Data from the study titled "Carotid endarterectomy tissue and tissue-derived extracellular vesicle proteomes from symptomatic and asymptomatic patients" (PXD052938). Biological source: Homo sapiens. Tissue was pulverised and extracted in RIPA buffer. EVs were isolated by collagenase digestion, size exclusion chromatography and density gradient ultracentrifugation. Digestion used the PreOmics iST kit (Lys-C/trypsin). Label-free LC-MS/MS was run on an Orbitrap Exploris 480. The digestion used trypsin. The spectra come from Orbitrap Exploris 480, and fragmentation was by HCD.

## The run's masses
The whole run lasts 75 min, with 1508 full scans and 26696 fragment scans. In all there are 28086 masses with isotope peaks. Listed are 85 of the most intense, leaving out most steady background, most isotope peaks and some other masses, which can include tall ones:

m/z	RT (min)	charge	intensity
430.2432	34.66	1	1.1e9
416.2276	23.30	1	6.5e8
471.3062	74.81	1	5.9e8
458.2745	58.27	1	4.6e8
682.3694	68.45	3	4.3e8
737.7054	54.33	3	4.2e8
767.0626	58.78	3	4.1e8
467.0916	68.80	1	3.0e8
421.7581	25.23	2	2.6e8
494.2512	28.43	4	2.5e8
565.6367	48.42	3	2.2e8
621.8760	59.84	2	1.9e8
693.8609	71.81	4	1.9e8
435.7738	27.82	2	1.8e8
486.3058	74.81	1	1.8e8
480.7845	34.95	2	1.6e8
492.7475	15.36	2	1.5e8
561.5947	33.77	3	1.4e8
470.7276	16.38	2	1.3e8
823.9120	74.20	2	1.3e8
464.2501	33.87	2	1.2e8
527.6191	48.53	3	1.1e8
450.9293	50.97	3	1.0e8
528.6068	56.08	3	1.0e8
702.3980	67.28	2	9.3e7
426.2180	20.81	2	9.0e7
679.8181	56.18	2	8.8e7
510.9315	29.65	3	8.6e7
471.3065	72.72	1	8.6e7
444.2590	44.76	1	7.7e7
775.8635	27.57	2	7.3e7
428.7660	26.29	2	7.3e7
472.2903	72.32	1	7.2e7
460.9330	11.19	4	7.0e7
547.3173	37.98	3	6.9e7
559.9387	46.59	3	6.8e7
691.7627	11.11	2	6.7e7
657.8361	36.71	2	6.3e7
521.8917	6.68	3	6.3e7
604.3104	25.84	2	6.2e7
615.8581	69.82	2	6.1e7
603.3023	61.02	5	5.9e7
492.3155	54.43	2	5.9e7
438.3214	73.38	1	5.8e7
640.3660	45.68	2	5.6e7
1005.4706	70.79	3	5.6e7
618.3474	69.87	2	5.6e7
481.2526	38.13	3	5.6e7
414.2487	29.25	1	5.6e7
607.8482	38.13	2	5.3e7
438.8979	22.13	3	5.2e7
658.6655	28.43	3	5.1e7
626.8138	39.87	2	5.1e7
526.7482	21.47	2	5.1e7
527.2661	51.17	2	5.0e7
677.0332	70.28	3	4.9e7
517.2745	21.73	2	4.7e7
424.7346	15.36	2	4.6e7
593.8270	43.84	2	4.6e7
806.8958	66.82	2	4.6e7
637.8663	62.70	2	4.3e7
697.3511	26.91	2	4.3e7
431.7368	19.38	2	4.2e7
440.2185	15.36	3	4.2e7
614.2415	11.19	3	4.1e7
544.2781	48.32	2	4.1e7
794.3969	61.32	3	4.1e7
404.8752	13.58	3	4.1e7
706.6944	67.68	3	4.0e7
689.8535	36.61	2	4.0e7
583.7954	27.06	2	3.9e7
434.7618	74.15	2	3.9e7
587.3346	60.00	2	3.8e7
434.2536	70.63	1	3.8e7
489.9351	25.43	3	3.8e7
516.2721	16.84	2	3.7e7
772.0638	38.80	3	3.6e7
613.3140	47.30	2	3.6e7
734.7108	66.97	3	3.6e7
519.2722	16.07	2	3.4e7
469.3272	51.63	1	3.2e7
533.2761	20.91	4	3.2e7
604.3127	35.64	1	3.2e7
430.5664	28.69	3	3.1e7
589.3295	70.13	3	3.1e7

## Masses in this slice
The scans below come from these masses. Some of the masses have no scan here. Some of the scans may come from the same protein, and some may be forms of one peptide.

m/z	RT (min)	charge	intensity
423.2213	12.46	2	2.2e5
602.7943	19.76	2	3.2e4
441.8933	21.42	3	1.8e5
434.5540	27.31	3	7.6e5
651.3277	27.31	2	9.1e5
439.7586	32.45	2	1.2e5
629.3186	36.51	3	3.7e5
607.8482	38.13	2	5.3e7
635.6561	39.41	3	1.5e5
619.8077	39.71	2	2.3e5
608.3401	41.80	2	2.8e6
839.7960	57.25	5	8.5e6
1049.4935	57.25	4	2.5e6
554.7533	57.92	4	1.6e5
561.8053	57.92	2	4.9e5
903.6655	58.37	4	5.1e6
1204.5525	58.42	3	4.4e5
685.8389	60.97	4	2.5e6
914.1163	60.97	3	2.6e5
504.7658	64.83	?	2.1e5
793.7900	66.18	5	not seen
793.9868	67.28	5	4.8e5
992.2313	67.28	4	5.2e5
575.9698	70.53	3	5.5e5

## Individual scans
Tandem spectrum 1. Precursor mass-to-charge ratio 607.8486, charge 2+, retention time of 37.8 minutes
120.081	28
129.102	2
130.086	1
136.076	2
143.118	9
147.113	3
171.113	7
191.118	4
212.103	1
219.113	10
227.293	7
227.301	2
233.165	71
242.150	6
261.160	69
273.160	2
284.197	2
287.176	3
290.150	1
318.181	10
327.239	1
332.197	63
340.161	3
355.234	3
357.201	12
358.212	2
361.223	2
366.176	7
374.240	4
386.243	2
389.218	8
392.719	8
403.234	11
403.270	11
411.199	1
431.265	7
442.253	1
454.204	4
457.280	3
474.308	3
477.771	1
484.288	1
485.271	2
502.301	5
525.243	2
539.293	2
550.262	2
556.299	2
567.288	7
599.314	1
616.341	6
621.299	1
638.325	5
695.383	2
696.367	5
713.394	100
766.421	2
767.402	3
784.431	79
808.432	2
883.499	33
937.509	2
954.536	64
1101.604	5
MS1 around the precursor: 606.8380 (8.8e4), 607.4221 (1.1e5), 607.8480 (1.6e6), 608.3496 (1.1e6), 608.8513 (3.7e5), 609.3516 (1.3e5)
Peptide candidates:
- LFAVAPNQNLK (99%)
Annotated peaks: 120.081 -> imm F; 129.102 -> y1-18; 130.086 -> y1-17; 143.118 -> internal AV-28; 147.113 -> y1; 171.113 -> internal AV; 191.118 -> internal FA-28; 212.103 -> internal PN; 219.113 -> internal FA; 233.165 -> a2; 242.150 -> internal AVA; 261.160 -> b2; 318.181 -> internal FAV; 332.197 -> b3; 340.161 -> internal PNQ; 357.201 -> y6^2; 374.240 -> y3; 389.218 -> internal FAVA; 392.719 -> y7^2; 403.270 -> a4; 411.199 -> internal APNQ; 431.265 -> b4; 442.253 -> y8^2; 454.204 -> internal PNQN; 474.308 -> a5; 477.771 -> y9^2; 484.288 -> b5-18; 485.271 -> y4-17; 502.301 -> b5; 567.288 -> internal PNQNL; 599.314 -> y5-17; 616.341 -> y5; 695.383 -> b7-18; 696.367 -> b7-17; 713.394 -> b7; 767.402 -> y7-17; 784.431 -> y7; 883.499 -> y8; 937.509 -> y9-17; 954.536 -> y9; 1101.604 -> y10

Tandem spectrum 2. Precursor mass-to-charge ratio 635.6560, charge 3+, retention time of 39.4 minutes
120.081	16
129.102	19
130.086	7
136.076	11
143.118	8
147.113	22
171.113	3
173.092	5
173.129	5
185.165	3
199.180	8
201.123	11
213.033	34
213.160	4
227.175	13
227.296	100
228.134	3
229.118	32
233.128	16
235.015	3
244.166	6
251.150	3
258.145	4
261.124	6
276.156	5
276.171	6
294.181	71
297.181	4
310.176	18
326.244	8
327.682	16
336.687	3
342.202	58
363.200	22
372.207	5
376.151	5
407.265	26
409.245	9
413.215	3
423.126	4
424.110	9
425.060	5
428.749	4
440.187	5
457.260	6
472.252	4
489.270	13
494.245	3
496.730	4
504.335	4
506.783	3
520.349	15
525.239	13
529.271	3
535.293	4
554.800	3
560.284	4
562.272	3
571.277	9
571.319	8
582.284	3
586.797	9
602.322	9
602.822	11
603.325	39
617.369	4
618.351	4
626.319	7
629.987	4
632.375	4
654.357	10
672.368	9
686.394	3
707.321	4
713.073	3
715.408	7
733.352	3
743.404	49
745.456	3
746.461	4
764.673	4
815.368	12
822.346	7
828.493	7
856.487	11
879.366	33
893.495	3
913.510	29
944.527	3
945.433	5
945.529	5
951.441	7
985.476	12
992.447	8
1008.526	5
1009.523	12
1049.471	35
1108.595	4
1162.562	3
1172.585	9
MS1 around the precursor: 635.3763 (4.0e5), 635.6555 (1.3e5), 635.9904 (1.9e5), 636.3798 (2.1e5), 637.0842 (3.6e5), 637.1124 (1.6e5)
Peptide candidates:
- RDVTVTAIGIGDM[Oxidation]FHEK (99%)
Annotated peaks: 120.081 -> imm F; 129.102 -> y1-18; 130.086 -> y1-17; 147.113 -> y1; 228.134 -> internal GIG; 258.145 -> y2-18; 276.156 -> y2; 327.682 -> b6-18^2; 336.687 -> b6^2; 363.200 -> b7-18^2; 372.207 -> b7^2; 413.215 -> y3; 428.749 -> b8^2; 440.187 -> y7^2; 457.260 -> b9^2; 472.252 -> b4; 496.730 -> y8^2; 525.239 -> y9^2; 560.284 -> y4; 571.319 -> b5; 629.987 -> precursor-17^3; 654.357 -> b6-18; 672.368 -> b6; 707.321 -> y5; 715.408 -> a7; 743.404 -> b7; 815.368 -> y7-64; 822.346 -> y6; 828.493 -> a8; 856.487 -> b8; 879.366 -> y7; 913.510 -> b9; 985.476 -> y9-64; 992.447 -> y8; 1049.471 -> y9; 1162.562 -> y10

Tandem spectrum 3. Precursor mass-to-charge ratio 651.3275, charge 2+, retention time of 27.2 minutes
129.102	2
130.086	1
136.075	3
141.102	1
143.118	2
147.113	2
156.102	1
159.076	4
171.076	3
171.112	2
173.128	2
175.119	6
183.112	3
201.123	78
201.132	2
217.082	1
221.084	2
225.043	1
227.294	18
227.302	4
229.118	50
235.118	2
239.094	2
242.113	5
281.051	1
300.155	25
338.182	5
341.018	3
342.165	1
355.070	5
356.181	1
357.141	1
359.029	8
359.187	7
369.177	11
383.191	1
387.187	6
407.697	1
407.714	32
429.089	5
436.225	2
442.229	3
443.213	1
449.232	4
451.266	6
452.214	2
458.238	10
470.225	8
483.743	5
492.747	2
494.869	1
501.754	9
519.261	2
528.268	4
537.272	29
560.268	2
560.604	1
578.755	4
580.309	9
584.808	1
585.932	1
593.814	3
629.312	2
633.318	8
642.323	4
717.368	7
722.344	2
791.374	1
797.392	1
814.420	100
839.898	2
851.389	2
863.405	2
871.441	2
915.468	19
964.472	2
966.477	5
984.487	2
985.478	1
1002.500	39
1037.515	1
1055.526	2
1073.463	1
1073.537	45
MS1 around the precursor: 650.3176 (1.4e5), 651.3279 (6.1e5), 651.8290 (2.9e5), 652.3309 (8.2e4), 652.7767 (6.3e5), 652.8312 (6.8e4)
Peptide candidates:
- DIASTPHELYR (99%)
Annotated peaks: 136.075 -> imm Y; 159.076 -> internal AS; 175.119 -> y1; 201.123 -> a2; 229.118 -> b2; 235.118 -> internal PH; 300.155 -> b3; 338.182 -> y2; 359.187 -> y5^2; 369.177 -> b4-18; 387.187 -> b4; 407.714 -> y6^2; 449.232 -> y7-18^2; 451.266 -> y3; 458.238 -> y7^2; 470.225 -> b5-18; 492.747 -> y8-18^2; 501.754 -> y8^2; 528.268 -> y9-18^2; 537.272 -> y9^2; 580.309 -> y4; 584.808 -> y10-18^2; 593.814 -> y10^2; 642.323 -> precursor-18^2; 717.368 -> y5; 722.344 -> b7; 797.392 -> y6-17; 814.420 -> y6; 851.389 -> b8; 915.468 -> y7; 964.472 -> b9; 984.487 -> y8-18; 985.478 -> y8-17; 1002.500 -> y8; 1055.526 -> y9-18; 1073.537 -> y9

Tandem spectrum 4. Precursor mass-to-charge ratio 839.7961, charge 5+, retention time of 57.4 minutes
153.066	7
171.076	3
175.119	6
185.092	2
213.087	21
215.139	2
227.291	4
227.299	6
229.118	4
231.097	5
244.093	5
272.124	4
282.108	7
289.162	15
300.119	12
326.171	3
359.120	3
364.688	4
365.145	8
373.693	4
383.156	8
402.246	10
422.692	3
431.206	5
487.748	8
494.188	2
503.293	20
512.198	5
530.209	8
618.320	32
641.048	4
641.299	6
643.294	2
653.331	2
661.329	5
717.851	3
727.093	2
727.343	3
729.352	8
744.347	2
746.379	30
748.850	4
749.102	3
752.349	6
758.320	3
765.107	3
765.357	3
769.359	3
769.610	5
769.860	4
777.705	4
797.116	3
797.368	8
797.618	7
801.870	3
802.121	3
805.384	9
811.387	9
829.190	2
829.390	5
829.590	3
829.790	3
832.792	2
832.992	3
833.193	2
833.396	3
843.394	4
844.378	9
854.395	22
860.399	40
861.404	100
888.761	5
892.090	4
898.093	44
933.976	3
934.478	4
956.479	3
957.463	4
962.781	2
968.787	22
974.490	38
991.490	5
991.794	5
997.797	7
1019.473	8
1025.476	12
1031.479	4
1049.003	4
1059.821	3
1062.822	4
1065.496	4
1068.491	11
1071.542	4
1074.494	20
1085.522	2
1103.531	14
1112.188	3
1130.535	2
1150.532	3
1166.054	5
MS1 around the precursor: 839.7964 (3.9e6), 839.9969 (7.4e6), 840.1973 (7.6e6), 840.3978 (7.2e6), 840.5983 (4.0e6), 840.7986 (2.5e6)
Peptide candidates:
- EQGLRDIASTPHELYRN[Deamidated]DYATM[Oxidation]LPDSTEIDQDTINR (90%)
Annotated peaks: 175.119 -> y1; 185.092 -> internal PD-28; 213.087 -> internal PD; 215.139 -> internal TI; 229.118 -> internal DI; 231.097 -> internal TE; 244.093 -> internal DQ; 282.108 -> internal PDS-18; 289.162 -> y2; 300.119 -> internal PDS; 326.171 -> internal LPD; 359.120 -> internal DQD; 364.688 -> y6-18^2; 373.693 -> y6^2; 402.246 -> y3; 422.692 -> y7-17^2; 431.206 -> y7^2; 487.748 -> y8^2; 503.293 -> y4; 530.209 -> internal PDSTE; 618.320 -> y5; 643.294 -> internal PDSTEI; 653.331 -> b12^2; 661.329 -> b17^3; 717.851 -> b13^2; 729.352 -> y6-17; 746.379 -> y6; 752.349 -> y13^2; 777.705 -> b20^3; 811.387 -> b21^3; 843.394 -> y7-18; 844.378 -> y7-17; 860.399 -> b22^3; 861.404 -> y7; 898.093 -> b23^3; 933.976 -> b16^2; 934.478 -> b16^2 isotope; 956.479 -> y8-18; 957.463 -> y8-17; 968.787 -> b25^3; 974.490 -> y8; 991.490 -> b17^2; 997.797 -> b26^3; 1031.479 -> b27^3; 1049.003 -> b18^2; 1071.542 -> b10; 1074.494 -> b28^3; 1085.522 -> y9-18; 1103.531 -> y9; 1112.188 -> b29^3; 1130.535 -> b19^2; 1150.532 -> b30^3; 1166.054 -> b20^2

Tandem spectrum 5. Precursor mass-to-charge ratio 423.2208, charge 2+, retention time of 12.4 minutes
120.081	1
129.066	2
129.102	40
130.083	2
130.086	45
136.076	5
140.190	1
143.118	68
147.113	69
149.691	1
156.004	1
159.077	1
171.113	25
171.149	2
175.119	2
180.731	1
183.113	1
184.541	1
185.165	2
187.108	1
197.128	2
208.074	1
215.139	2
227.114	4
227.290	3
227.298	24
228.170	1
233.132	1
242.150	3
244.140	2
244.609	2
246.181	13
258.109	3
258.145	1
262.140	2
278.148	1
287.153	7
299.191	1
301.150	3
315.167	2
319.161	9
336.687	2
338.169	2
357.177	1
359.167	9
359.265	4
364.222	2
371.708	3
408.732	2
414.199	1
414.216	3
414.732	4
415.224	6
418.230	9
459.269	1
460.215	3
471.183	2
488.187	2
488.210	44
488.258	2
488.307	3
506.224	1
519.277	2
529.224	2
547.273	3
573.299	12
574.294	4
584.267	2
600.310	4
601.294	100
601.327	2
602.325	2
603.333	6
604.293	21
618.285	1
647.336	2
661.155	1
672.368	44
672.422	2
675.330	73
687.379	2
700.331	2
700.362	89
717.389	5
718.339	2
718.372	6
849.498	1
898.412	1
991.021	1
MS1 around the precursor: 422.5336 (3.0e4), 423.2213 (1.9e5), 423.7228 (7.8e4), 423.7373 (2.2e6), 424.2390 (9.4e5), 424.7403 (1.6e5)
Peptide candidates:
- GLAGEVGN[Deamidated]K (99%)
Annotated peaks: 129.102 -> y1-18; 130.086 -> y1-17; 143.118 -> a2; 147.113 -> y1; 171.113 -> b2; 242.150 -> b3; 258.109 -> internal AGE; 262.140 -> y2; 301.150 -> y3-18; 319.161 -> y3; 338.169 -> y7^2; 357.177 -> internal AGEV; 414.216 -> precursor-18^2; 418.230 -> y4; 547.273 -> y5; 604.293 -> y6; 675.330 -> y7

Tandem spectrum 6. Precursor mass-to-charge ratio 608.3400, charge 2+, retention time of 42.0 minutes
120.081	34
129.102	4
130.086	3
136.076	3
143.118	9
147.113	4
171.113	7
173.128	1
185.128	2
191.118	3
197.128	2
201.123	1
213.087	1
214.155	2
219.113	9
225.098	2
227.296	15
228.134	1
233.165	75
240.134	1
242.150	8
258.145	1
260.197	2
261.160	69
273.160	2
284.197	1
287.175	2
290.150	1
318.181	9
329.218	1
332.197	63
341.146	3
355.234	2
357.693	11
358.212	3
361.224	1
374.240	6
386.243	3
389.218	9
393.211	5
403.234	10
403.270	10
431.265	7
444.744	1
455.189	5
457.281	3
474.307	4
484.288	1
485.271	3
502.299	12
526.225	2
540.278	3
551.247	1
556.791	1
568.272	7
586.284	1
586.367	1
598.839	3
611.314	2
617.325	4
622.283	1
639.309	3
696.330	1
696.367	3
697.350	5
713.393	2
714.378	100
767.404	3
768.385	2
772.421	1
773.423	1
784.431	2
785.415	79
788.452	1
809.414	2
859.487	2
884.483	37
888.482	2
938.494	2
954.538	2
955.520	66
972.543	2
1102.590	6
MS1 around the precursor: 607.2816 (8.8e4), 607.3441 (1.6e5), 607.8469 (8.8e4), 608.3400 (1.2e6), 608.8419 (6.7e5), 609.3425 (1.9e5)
Against scan 1, the neutral mass is about 0.98 Da heavier. The peaks in common include scan 1's b2, b3, b4, b5, y1 and y3. Moved by the same mass, divided by the ion's charge: that scan's b7 to 714.378, y5 to 617.325, y6^2 to 357.693, y7 to 785.415, y7^2 to 393.211.
Peptide candidates:
- LFAVAPN[Deamidated]QNLK (90%)
- LFAVAPNQ[Deamidated]NLK (10%)
The site of the modification is ambiguous.
Annotated peaks for the leading candidate: 120.081 -> imm F; 129.102 -> y1-18; 130.086 -> y1-17; 143.118 -> internal AV-28; 147.113 -> y1; 171.113 -> internal AV; 191.118 -> internal FA-28; 213.087 -> internal PN[Deamidated]; 219.113 -> internal FA; 228.134 -> internal NL; 233.165 -> a2; 242.150 -> internal AVA; 260.197 -> y2; 261.160 -> b2; 318.181 -> internal FAV; 332.197 -> b3; 341.146 -> internal PN[Deamidated]Q; 357.693 -> y6^2; 374.240 -> y3; 389.218 -> internal FAVA; 393.211 -> y7^2; 403.270 -> a4; 431.265 -> b4; 455.189 -> internal PN[Deamidated]QN; 474.307 -> a5; 484.288 -> b5-18; 485.271 -> y4-17; 502.299 -> b5; 568.272 -> internal PN[Deamidated]QNL; 617.325 -> y5; 696.367 -> b7-18; 697.350 -> b7-17; 714.378 -> b7; 768.385 -> y7-17; 785.415 -> y7; 884.483 -> y8; 938.494 -> y9-17; 955.520 -> y9; 1102.590 -> y10

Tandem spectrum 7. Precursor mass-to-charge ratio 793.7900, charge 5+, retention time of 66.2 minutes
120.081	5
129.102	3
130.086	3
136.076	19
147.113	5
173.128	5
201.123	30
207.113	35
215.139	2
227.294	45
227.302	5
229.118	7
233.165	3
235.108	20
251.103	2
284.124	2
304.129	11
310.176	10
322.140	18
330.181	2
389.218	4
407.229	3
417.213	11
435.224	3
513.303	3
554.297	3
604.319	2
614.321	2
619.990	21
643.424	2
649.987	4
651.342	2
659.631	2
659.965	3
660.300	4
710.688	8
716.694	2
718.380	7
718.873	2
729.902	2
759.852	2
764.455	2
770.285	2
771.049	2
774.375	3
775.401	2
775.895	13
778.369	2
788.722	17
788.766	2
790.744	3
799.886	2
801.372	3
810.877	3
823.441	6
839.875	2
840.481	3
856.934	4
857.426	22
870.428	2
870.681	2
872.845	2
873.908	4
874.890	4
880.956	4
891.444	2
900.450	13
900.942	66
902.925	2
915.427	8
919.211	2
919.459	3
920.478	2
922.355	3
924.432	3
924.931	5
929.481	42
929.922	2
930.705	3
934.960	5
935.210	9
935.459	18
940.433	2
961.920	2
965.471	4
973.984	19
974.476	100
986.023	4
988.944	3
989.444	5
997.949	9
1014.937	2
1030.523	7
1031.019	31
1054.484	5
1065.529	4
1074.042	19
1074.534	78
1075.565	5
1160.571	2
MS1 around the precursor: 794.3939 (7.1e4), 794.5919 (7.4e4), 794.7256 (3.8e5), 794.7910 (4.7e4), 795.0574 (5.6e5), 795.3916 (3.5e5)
Peptide candidates:
- DIASTPHELYRNDYATM[Oxidation]LPDSTEIDQDTINRIIK (90%)
Annotated peaks: 129.102 -> y1-18; 130.086 -> y1-17; 136.076 -> imm Y; 147.113 -> y1; 201.123 -> a2; 229.118 -> b2; 619.990 -> y16^3; 643.424 -> y5; 823.441 -> y14^2; 873.908 -> b15^2; 880.956 -> y15^2; 915.427 -> b16-18^2; 920.478 -> y16-18^2; 924.432 -> b16^2; 924.931 -> b16^2 isotope; 929.481 -> y16^2; 986.023 -> y17^2; 988.944 -> b17-18^2; 989.444 -> b17-17^2; 997.949 -> b17^2; 1054.484 -> b18^2

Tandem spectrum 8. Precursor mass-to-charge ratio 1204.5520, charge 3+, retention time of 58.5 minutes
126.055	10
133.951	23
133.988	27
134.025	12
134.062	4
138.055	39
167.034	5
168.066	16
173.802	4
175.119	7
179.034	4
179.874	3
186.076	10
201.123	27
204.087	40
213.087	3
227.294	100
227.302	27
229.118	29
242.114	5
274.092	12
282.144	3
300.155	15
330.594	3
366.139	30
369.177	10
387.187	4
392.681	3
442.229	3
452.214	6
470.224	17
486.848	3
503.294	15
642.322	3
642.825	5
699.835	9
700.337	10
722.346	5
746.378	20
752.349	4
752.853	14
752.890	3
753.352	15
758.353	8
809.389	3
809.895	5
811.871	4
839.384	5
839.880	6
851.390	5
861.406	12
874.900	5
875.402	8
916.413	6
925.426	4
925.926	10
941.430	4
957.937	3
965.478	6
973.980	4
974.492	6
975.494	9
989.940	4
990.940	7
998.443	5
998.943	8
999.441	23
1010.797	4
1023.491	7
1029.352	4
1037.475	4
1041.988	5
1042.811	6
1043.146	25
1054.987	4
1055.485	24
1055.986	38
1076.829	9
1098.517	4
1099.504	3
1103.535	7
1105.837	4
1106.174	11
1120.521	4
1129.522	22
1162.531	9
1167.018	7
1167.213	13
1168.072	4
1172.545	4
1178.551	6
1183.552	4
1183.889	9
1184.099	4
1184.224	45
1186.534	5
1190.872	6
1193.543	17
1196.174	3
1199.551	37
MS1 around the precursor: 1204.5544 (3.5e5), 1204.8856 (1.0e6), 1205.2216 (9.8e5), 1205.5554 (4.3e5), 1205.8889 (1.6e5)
Relative to scan 4, this peptide measures about 583.31 Da lighter. The peaks in common include scan 4's y1, y4, y6, y7, y8, y9 and y13^2. Moved by the same mass, divided by the ion's charge: scan 4's b16^2 to 642.322 (b11^2 here), b17^2 to 699.835 (b12^2 here).
Peptide candidates:
- DIASTPHELYRN[Deamidated]DYATM[Oxidation]LPDSTEIDQDTINR (90%)
Annotated peaks: 175.119 -> y1; 201.123 -> a2; 229.118 -> b2; 282.144 -> b3-18; 300.155 -> b3; 369.177 -> b4-18; 387.187 -> b4; 470.224 -> b5-18; 503.294 -> y4; 642.322 -> b11^2; 699.835 -> b12^2; 700.337 -> b12^2 isotope; 722.346 -> b7; 746.378 -> y6; 752.349 -> y13^2; 851.390 -> b8; 861.406 -> y7; 916.413 -> b16-17^2; 974.492 -> y8; 998.443 -> b17^2; 998.943 -> b17^2 isotope; 1054.987 -> b18^2; 1103.535 -> y9

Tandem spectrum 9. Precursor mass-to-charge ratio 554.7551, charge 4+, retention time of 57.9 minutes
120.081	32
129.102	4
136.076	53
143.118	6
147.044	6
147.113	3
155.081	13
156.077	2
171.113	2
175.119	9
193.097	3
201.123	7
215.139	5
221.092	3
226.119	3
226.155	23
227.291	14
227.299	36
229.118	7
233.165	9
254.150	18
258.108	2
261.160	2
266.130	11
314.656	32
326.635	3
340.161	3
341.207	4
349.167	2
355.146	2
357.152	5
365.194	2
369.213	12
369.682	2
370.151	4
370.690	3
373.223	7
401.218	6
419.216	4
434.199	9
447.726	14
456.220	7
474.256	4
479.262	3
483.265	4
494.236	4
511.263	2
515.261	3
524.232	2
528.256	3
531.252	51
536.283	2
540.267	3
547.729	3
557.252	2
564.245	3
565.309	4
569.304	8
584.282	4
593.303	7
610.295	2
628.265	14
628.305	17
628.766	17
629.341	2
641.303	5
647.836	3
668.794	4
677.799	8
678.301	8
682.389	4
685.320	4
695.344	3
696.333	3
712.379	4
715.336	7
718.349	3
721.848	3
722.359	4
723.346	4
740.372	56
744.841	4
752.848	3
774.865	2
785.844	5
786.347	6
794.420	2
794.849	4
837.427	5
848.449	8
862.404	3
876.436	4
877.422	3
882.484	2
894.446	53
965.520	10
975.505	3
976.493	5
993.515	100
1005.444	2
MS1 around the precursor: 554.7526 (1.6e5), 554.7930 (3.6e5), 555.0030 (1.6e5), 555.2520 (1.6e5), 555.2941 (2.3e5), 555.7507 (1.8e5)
Peptide candidates:
- YGGLHFSDQVEVFSPPGSDR, carrying a sodium ion in place of a proton (+21.982 Da) at an undetermined site (90%)
Annotated peaks: 120.081 -> imm F; 136.076 -> imm Y; 175.119 -> y1; 193.097 -> a2; 221.092 -> b2; 266.130 -> y5^2; 314.656 -> y6^2; 349.167 -> y7-18^2; 365.194 -> internal GGLH; 434.199 -> y4; 528.256 -> b5; 531.252 -> y5; 610.295 -> y6-18; 628.265 -> b11^2; 628.305 -> y6; 628.766 -> b11^2 isotope; 668.794 -> b12-18^2; 677.799 -> b12^2; 678.301 -> b12^2 isotope; 715.336 -> y7; 785.844 -> b14-18^2; 786.347 -> b14-17^2; 794.849 -> b14^2; 862.404 -> y8; 1005.444 -> b9

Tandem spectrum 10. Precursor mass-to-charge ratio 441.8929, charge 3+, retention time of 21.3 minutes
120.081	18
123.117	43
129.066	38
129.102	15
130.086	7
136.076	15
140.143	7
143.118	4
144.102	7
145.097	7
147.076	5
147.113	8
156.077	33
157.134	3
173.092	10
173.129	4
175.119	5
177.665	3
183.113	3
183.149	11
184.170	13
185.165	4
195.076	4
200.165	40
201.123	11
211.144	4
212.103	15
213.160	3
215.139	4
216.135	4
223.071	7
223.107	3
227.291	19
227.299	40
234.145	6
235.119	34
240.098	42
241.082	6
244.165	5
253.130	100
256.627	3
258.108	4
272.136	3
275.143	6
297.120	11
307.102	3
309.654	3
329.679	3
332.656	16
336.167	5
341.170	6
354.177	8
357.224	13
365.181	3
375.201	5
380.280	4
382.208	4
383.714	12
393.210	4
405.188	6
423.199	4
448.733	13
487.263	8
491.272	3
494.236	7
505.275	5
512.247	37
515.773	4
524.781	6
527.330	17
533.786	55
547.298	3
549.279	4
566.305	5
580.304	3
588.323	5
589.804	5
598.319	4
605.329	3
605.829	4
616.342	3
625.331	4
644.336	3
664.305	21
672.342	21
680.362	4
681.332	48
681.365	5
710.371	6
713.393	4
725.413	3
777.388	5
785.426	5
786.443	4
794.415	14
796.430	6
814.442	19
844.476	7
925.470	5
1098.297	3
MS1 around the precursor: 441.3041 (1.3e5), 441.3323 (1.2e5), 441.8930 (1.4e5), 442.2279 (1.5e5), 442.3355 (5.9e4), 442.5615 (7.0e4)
Peptide candidates:
- EQGLRDIASTPH (99%)
Annotated peaks: 156.077 -> y1; 212.103 -> y4-18^2; 235.119 -> y2-18; 240.098 -> b2-18; 241.082 -> b2-17; 253.130 -> y2; 256.627 -> y5^2; 258.108 -> b2; 297.120 -> b3-18; 336.167 -> y3-18; 341.170 -> b6-18^2; 354.177 -> y3; 423.199 -> y4-18; 448.733 -> y8^2; 494.236 -> y5-18; 505.275 -> y9^2; 512.247 -> y5; 524.781 -> y10-18^2; 533.786 -> y10^2; 566.305 -> b5-18; 625.331 -> y6; 681.332 -> b6-18; 794.415 -> b7-18

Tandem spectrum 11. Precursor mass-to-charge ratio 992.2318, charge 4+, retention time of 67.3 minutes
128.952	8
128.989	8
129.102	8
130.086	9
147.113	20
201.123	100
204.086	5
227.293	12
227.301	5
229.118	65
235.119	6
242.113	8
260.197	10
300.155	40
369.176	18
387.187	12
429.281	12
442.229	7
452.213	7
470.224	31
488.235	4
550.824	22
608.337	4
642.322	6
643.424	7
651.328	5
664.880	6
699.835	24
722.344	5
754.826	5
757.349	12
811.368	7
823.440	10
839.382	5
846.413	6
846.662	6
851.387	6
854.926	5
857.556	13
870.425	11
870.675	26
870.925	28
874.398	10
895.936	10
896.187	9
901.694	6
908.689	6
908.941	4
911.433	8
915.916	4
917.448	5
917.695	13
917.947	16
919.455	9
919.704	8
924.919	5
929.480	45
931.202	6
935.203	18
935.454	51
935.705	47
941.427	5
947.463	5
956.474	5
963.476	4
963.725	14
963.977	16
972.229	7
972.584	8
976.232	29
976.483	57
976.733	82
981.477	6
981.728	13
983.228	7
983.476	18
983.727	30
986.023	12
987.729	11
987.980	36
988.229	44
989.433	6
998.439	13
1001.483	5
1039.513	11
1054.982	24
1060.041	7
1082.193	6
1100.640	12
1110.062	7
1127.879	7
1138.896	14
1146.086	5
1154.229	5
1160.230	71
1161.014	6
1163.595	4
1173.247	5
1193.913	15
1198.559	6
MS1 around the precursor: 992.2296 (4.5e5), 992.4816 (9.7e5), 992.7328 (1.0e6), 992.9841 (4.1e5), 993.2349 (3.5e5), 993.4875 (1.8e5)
Relative to scan 7, this peptide measures about 0.98 Da heavier. Recurring here: scan 7's b2, y1, y5, y14^2, y16^2 and y17^2. Shifted by that mass, divided by the ion's charge: that scan's b15^2 to 874.398, b16^2 to 924.919, b17^2 to 998.439, b18^2 to 1054.982.
Peptide candidates:
- DIASTPHELYRN[Deamidated]DYATM[Oxidation]LPDSTEIDQDTINRIIK (98%)
Annotated peaks: 129.102 -> y1-18; 130.086 -> y1-17; 147.113 -> y1; 201.123 -> a2; 229.118 -> b2; 235.119 -> internal PH; 260.197 -> y2; 300.155 -> b3; 369.176 -> b4-18; 387.187 -> b4; 429.281 -> y7^2; 470.224 -> b5-18; 488.235 -> b5; 550.824 -> y9^2; 608.337 -> y10^2; 642.322 -> b11^2; 643.424 -> y5; 664.880 -> y11^2; 699.835 -> b12^2; 722.344 -> b7; 757.349 -> b13^2; 823.440 -> y14^2; 851.387 -> b8; 857.556 -> y7; 874.398 -> b15^2; 915.916 -> b16-18^2; 917.448 -> y31^4; 917.695 -> y31^4 isotope; 917.947 -> y31^4 2nd isotope; 924.919 -> b16^2; 929.480 -> y16^2; 935.203 -> y32^4; 935.454 -> y32^4 isotope; 935.705 -> y32^4 2nd isotope; 963.476 -> y33^4; 963.725 -> y33^4 isotope; 963.977 -> y33^4 2nd isotope; 972.584 -> y8; 976.232 -> precursor-64^4; 976.483 -> precursor-64^4 isotope; 976.733 -> precursor-64^4 2nd isotope; 986.023 -> y17^2; 987.729 -> precursor-18^4; 987.980 -> precursor-17^4; 988.229 -> precursor-17^4 isotope; 989.433 -> b17-18^2; 998.439 -> b17^2; 1001.483 -> y25^3; 1054.982 -> b18^2; 1082.193 -> y27^3; 1100.640 -> y9; 1110.062 -> y19^2; 1127.879 -> y28^3; 1160.230 -> y29^3; 1161.014 -> b20^2; 1193.913 -> y30^3

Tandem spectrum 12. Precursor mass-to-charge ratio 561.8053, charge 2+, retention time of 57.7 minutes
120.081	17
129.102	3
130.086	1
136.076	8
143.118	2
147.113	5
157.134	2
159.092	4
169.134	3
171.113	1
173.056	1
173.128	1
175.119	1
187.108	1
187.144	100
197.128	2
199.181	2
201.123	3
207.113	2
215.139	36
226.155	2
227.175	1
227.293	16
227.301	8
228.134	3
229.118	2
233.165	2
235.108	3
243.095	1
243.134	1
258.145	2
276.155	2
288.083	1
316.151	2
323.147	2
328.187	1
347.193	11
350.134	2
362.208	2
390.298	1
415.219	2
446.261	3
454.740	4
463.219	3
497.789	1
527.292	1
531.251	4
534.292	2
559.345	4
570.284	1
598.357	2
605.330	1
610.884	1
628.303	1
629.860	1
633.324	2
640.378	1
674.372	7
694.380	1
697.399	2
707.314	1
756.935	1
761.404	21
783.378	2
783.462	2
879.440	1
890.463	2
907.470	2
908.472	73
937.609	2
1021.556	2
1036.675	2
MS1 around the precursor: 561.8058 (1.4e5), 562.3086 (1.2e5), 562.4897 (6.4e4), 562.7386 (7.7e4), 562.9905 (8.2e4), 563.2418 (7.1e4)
Peptide candidates:
- TLFSDLVAEK (99%)
Annotated peaks: 120.081 -> imm F; 129.102 -> y1-18; 130.086 -> y1-17; 143.118 -> internal VA-28; 147.113 -> y1; 171.113 -> internal VA; 187.144 -> a2; 197.128 -> b2-18; 201.123 -> internal DL-28; 207.113 -> internal FS-28; 215.139 -> b2; 229.118 -> internal DL; 235.108 -> internal FS; 258.145 -> y2-18; 276.155 -> y2; 316.151 -> internal SDL; 328.187 -> internal DLV; 347.193 -> y3; 350.134 -> internal FSD; 362.208 -> b3; 415.219 -> internal SDLV; 446.261 -> y4; 454.740 -> y8^2; 463.219 -> internal LFSD; 559.345 -> y5; 674.372 -> y6; 761.404 -> y7; 890.463 -> y8-18; 908.472 -> y8; 1021.556 -> y9

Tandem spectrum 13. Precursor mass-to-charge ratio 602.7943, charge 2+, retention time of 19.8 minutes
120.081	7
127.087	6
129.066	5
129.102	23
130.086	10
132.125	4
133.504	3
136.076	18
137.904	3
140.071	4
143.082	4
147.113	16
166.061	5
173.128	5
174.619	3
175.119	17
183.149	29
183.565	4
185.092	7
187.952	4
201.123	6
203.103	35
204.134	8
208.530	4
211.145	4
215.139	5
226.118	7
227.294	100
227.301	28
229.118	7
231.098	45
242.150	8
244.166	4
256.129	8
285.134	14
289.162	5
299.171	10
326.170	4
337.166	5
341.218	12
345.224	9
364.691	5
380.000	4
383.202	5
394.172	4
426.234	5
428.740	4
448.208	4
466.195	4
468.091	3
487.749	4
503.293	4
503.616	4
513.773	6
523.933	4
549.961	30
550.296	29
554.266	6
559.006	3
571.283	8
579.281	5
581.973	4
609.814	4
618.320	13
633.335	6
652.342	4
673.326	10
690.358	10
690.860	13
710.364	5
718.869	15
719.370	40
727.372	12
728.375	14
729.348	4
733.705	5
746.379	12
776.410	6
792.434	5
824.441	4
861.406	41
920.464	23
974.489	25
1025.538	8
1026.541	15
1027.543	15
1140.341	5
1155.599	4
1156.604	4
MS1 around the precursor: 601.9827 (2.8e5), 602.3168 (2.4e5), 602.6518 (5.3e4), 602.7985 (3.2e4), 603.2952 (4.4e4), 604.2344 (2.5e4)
Against scan 8, the neutral mass is about 2407.06 Da lighter. The peaks in common include scan 8's y1, y4, y6, y7 and y8.
Peptide candidates:
- TEIDQDTINR (99%)
Annotated peaks: 175.119 -> y1; 203.103 -> a2; 231.098 -> b2; 289.162 -> y2; 326.170 -> b3-18; 364.691 -> y6-18^2; 487.749 -> y8^2; 503.293 -> y4; 618.320 -> y5; 728.375 -> y6-18; 729.348 -> y6-17; 746.379 -> y6; 861.406 -> y7; 974.489 -> y8

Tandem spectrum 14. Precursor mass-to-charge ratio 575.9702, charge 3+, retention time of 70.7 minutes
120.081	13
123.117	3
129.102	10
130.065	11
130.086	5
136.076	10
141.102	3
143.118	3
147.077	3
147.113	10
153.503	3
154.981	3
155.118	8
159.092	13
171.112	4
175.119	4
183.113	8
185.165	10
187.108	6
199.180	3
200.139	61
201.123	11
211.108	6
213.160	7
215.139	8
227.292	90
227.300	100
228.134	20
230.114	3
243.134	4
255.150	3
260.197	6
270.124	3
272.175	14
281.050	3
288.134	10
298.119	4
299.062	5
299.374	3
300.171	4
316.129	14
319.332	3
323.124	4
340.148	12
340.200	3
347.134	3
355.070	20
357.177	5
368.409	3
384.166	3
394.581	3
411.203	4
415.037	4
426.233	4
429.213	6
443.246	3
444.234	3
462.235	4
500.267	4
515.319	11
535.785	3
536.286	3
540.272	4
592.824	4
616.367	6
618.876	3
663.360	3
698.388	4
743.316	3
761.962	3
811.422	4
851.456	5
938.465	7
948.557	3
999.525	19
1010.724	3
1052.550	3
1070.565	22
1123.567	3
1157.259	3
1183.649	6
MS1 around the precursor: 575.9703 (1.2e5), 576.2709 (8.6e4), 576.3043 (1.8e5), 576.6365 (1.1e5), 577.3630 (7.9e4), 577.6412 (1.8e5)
Peptide candidates:
- NLEWIAGGT[Dehydrated]WTPSALK (85%)
Annotated peaks: 129.102 -> y1-18; 130.086 -> y1-17; 147.113 -> y1; 159.092 -> imm W; 200.139 -> a2; 201.123 -> y4-17^2; 211.108 -> b2-17; 228.134 -> b2; 260.197 -> y2; 300.171 -> y6-17^2; 340.148 -> b3-17; 357.177 -> b3; 384.166 -> internal GGT[Dehydrated]W; 411.203 -> internal LEW-18; 429.213 -> internal LEW; 443.246 -> y8^2; 500.267 -> y10^2; 515.319 -> y5; 535.785 -> y11^2; 536.286 -> y11^2 isotope; 616.367 -> y6; 999.525 -> y10; 1052.550 -> y11-18; 1070.565 -> y11; 1183.649 -> y12

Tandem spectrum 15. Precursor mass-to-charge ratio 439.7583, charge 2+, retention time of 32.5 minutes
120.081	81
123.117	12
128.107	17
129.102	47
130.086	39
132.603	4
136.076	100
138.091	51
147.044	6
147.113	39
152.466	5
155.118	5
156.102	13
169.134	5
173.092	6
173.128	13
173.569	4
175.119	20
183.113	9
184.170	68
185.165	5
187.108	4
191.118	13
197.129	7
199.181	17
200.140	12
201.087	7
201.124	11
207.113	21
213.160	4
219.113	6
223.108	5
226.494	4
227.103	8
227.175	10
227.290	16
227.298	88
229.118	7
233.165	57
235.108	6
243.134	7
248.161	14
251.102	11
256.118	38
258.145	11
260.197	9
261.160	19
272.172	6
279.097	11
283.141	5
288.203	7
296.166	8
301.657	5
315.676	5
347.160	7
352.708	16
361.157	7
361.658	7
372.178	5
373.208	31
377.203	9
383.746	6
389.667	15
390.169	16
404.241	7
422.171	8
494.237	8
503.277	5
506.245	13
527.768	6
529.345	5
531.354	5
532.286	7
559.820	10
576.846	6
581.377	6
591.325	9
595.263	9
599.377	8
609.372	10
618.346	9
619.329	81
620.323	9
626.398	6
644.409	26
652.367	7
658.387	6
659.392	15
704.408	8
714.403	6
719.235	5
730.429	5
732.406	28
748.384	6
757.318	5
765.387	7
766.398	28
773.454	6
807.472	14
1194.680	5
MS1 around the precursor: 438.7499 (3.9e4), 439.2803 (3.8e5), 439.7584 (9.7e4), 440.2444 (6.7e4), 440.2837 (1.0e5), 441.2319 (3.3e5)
Peptide candidates:
- AYDRLIK (45%)
- AYEVRIK (20%)
Different peptides fit this precursor.
Annotated peaks for the leading candidate: 129.102 -> y1-18; 130.086 -> y1-17; 136.076 -> imm Y; 147.113 -> y1; 207.113 -> a2; 235.108 -> b2; 260.197 -> y2; 404.241 -> y6^2; 626.398 -> y5-18; 644.409 -> y5; 704.408 -> a6; 732.406 -> b6; 807.472 -> y6

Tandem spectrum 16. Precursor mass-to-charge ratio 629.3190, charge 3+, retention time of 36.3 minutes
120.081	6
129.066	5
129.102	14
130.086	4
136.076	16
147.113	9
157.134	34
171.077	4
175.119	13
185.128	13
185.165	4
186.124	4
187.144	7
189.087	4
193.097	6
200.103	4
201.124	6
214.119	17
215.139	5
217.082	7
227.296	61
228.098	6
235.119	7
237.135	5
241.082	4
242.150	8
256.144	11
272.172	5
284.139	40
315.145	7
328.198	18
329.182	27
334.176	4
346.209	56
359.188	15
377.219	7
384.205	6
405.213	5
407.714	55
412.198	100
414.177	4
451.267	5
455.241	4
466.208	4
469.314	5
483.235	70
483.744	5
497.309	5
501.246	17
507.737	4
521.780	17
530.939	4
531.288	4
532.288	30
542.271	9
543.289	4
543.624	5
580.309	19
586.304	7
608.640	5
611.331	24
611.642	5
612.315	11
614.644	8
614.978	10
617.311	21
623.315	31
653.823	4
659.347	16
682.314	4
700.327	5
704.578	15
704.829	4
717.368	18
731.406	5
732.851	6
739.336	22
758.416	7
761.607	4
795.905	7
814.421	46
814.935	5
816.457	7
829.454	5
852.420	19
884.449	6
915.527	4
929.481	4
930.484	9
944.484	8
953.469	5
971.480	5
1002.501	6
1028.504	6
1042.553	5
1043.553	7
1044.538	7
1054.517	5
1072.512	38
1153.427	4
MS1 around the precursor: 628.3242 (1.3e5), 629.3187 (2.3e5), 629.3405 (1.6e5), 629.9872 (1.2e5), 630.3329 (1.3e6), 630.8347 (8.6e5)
Against scan 3, the neutral mass is about 584.29 Da heavier. The peaks in common include scan 3's y1, y3, y4, y5, y5^2, y6, y6^2 and y8. Moved by the same mass: that scan's b3 to 884.449 (b8 here), b4 to 971.480 (b9 here).
Peptide candidates:
- EQ[Deamidated]GLRDIASTPHELYR (90%)
Annotated peaks: 136.076 -> imm Y; 175.119 -> y1; 241.082 -> b2-18; 359.188 -> y5^2; 407.714 -> y6^2; 451.267 -> y3; 543.289 -> y14^3; 543.624 -> y14^3 isotope; 580.309 -> y4; 586.304 -> y15^3; 623.315 -> precursor-18^3; 653.823 -> b12^2; 682.314 -> b6-18; 700.327 -> b6; 717.368 -> y5; 814.421 -> y6; 884.449 -> b8; 953.469 -> b9-18; 971.480 -> b9; 1002.501 -> y8; 1054.517 -> b10-18

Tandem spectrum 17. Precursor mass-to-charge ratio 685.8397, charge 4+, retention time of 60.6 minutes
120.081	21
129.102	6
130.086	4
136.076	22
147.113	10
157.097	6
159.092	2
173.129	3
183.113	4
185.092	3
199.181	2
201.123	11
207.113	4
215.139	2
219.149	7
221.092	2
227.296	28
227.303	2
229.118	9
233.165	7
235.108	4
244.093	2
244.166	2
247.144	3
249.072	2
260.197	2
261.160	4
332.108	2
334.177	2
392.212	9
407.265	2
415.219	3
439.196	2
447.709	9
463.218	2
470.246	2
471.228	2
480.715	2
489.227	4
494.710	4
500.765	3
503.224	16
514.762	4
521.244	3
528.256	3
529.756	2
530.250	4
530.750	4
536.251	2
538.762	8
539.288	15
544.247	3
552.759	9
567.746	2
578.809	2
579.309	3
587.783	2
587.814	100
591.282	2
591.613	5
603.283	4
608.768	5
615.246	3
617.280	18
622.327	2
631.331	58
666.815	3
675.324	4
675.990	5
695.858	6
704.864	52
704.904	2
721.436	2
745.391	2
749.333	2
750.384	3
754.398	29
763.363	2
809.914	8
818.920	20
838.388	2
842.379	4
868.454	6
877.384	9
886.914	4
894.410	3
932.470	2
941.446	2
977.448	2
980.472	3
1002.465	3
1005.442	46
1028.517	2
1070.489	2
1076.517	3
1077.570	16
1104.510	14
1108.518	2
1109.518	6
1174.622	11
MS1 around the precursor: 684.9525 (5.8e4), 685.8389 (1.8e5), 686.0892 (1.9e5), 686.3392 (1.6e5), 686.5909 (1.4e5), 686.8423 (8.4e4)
Relative to scan 9, the neutral mass is about 524.34 Da heavier. The peaks in common include that scan's b2, b5 and b9.
Peptide candidates:
- YGGLHFSDQVEVFSPPGSDRASFIK (99%)
Annotated peaks: 120.081 -> imm F; 129.102 -> y1-18; 130.086 -> y1-17; 136.076 -> imm Y; 147.113 -> y1; 157.097 -> internal SP-28; 185.092 -> internal SP; 201.123 -> internal VE-28; 207.113 -> internal FS-28; 219.149 -> internal VF-28; 221.092 -> b2; 229.118 -> internal VE; 233.165 -> internal FI-28; 235.108 -> internal FS; 244.093 -> internal DQ; 247.144 -> internal VF; 260.197 -> y2; 261.160 -> internal FI; 334.177 -> internal VFS; 392.212 -> y11^3; 407.265 -> y3; 439.196 -> b8^2; 463.218 -> internal EVFS; 470.246 -> y13^3; 494.710 -> b9-17^2; 503.224 -> b9^2; 528.256 -> b5; 539.288 -> y10^2; 544.247 -> b10-17^2; 552.759 -> b10^2; 578.809 -> y11-18^2; 579.309 -> y16^3; 587.814 -> y11^2; 608.768 -> b11-17^2; 617.280 -> b11^2; 622.327 -> y12-18^2; 631.331 -> y12^2; 666.815 -> b12^2; 675.324 -> b6; 695.858 -> y13-18^2; 704.864 -> y13^2; 721.436 -> y6; 745.391 -> y14-18^2; 754.398 -> y14^2; 809.914 -> y15-18^2; 818.920 -> y15^2; 868.454 -> y16^2; 877.384 -> b8; 977.448 -> a9; 1005.442 -> b9; 1076.517 -> a10; 1077.570 -> y10; 1104.510 -> b10; 1174.622 -> y11

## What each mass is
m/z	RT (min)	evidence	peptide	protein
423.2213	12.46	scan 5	GLAGEVGN[Deamidated]K	COL6A2
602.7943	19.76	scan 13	TEIDQDTINR	COL6A2
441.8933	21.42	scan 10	EQGLRDIASTPH	COL6A2
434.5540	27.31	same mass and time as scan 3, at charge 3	DIASTPHELYR	COL6A2
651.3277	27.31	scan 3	DIASTPHELYR	COL6A2
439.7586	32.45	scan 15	AYDRLIK (only a guess)	COL6A2, if the peptide is right
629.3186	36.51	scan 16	EQ[Deamidated]GLRDIASTPHELYR	COL6A2
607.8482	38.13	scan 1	LFAVAPNQNLK	COL6A2
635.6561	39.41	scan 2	RDVTVTAIGIGDM[Oxidation]FHEK	COL6A2
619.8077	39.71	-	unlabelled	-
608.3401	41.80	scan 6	LFAVAPN[Deamidated]QNLK (site uncertain)	COL6A2
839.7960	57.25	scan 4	EQGLRDIASTPHELYRN[Deamidated]DYATM[Oxidation]LPDSTEIDQDTINR	COL6A2
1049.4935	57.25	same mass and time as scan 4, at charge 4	EQGLRDIASTPHELYRN[Deamidated]DYATM[Oxidation]LPDSTEIDQDTINR	COL6A2
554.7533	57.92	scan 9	YGGLHFSDQVEVFSPPGSDR with a sodium ion in place of a proton (+21.982 Da) (unlocalised)	COL6A2
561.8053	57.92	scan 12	TLFSDLVAEK	COL6A2
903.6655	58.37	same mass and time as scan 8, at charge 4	DIASTPHELYRN[Deamidated]DYATM[Oxidation]LPDSTEIDQDTINR	COL6A2
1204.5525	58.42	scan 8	DIASTPHELYRN[Deamidated]DYATM[Oxidation]LPDSTEIDQDTINR	COL6A2
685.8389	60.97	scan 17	YGGLHFSDQVEVFSPPGSDRASFIK	COL6A2
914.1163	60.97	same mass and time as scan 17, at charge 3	YGGLHFSDQVEVFSPPGSDRASFIK	COL6A2
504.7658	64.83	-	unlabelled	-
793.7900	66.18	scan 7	DIASTPHELYRNDYATM[Oxidation]LPDSTEIDQDTINRIIK	COL6A2
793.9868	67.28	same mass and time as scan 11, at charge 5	DIASTPHELYRN[Deamidated]DYATM[Oxidation]LPDSTEIDQDTINRIIK	COL6A2
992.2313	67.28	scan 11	DIASTPHELYRN[Deamidated]DYATM[Oxidation]LPDSTEIDQDTINRIIK	COL6A2
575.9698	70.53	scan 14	NLEWIAGGT[Dehydrated]WTPSALK	COL6A2

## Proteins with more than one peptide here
- Scans 1, 2, 3, 4, 5, 6, 7, 8, 9, 10, 11, 12, 13, 14, 16 and 17: 14 peptides of Collagen alpha-2(VI) chain (COL6A2, P12110). These scans cover residues 96-120, 187-236, 454-462, 693-708, 750-766 and 787-796 of its 1019 residues. Scan 15 may belong here too.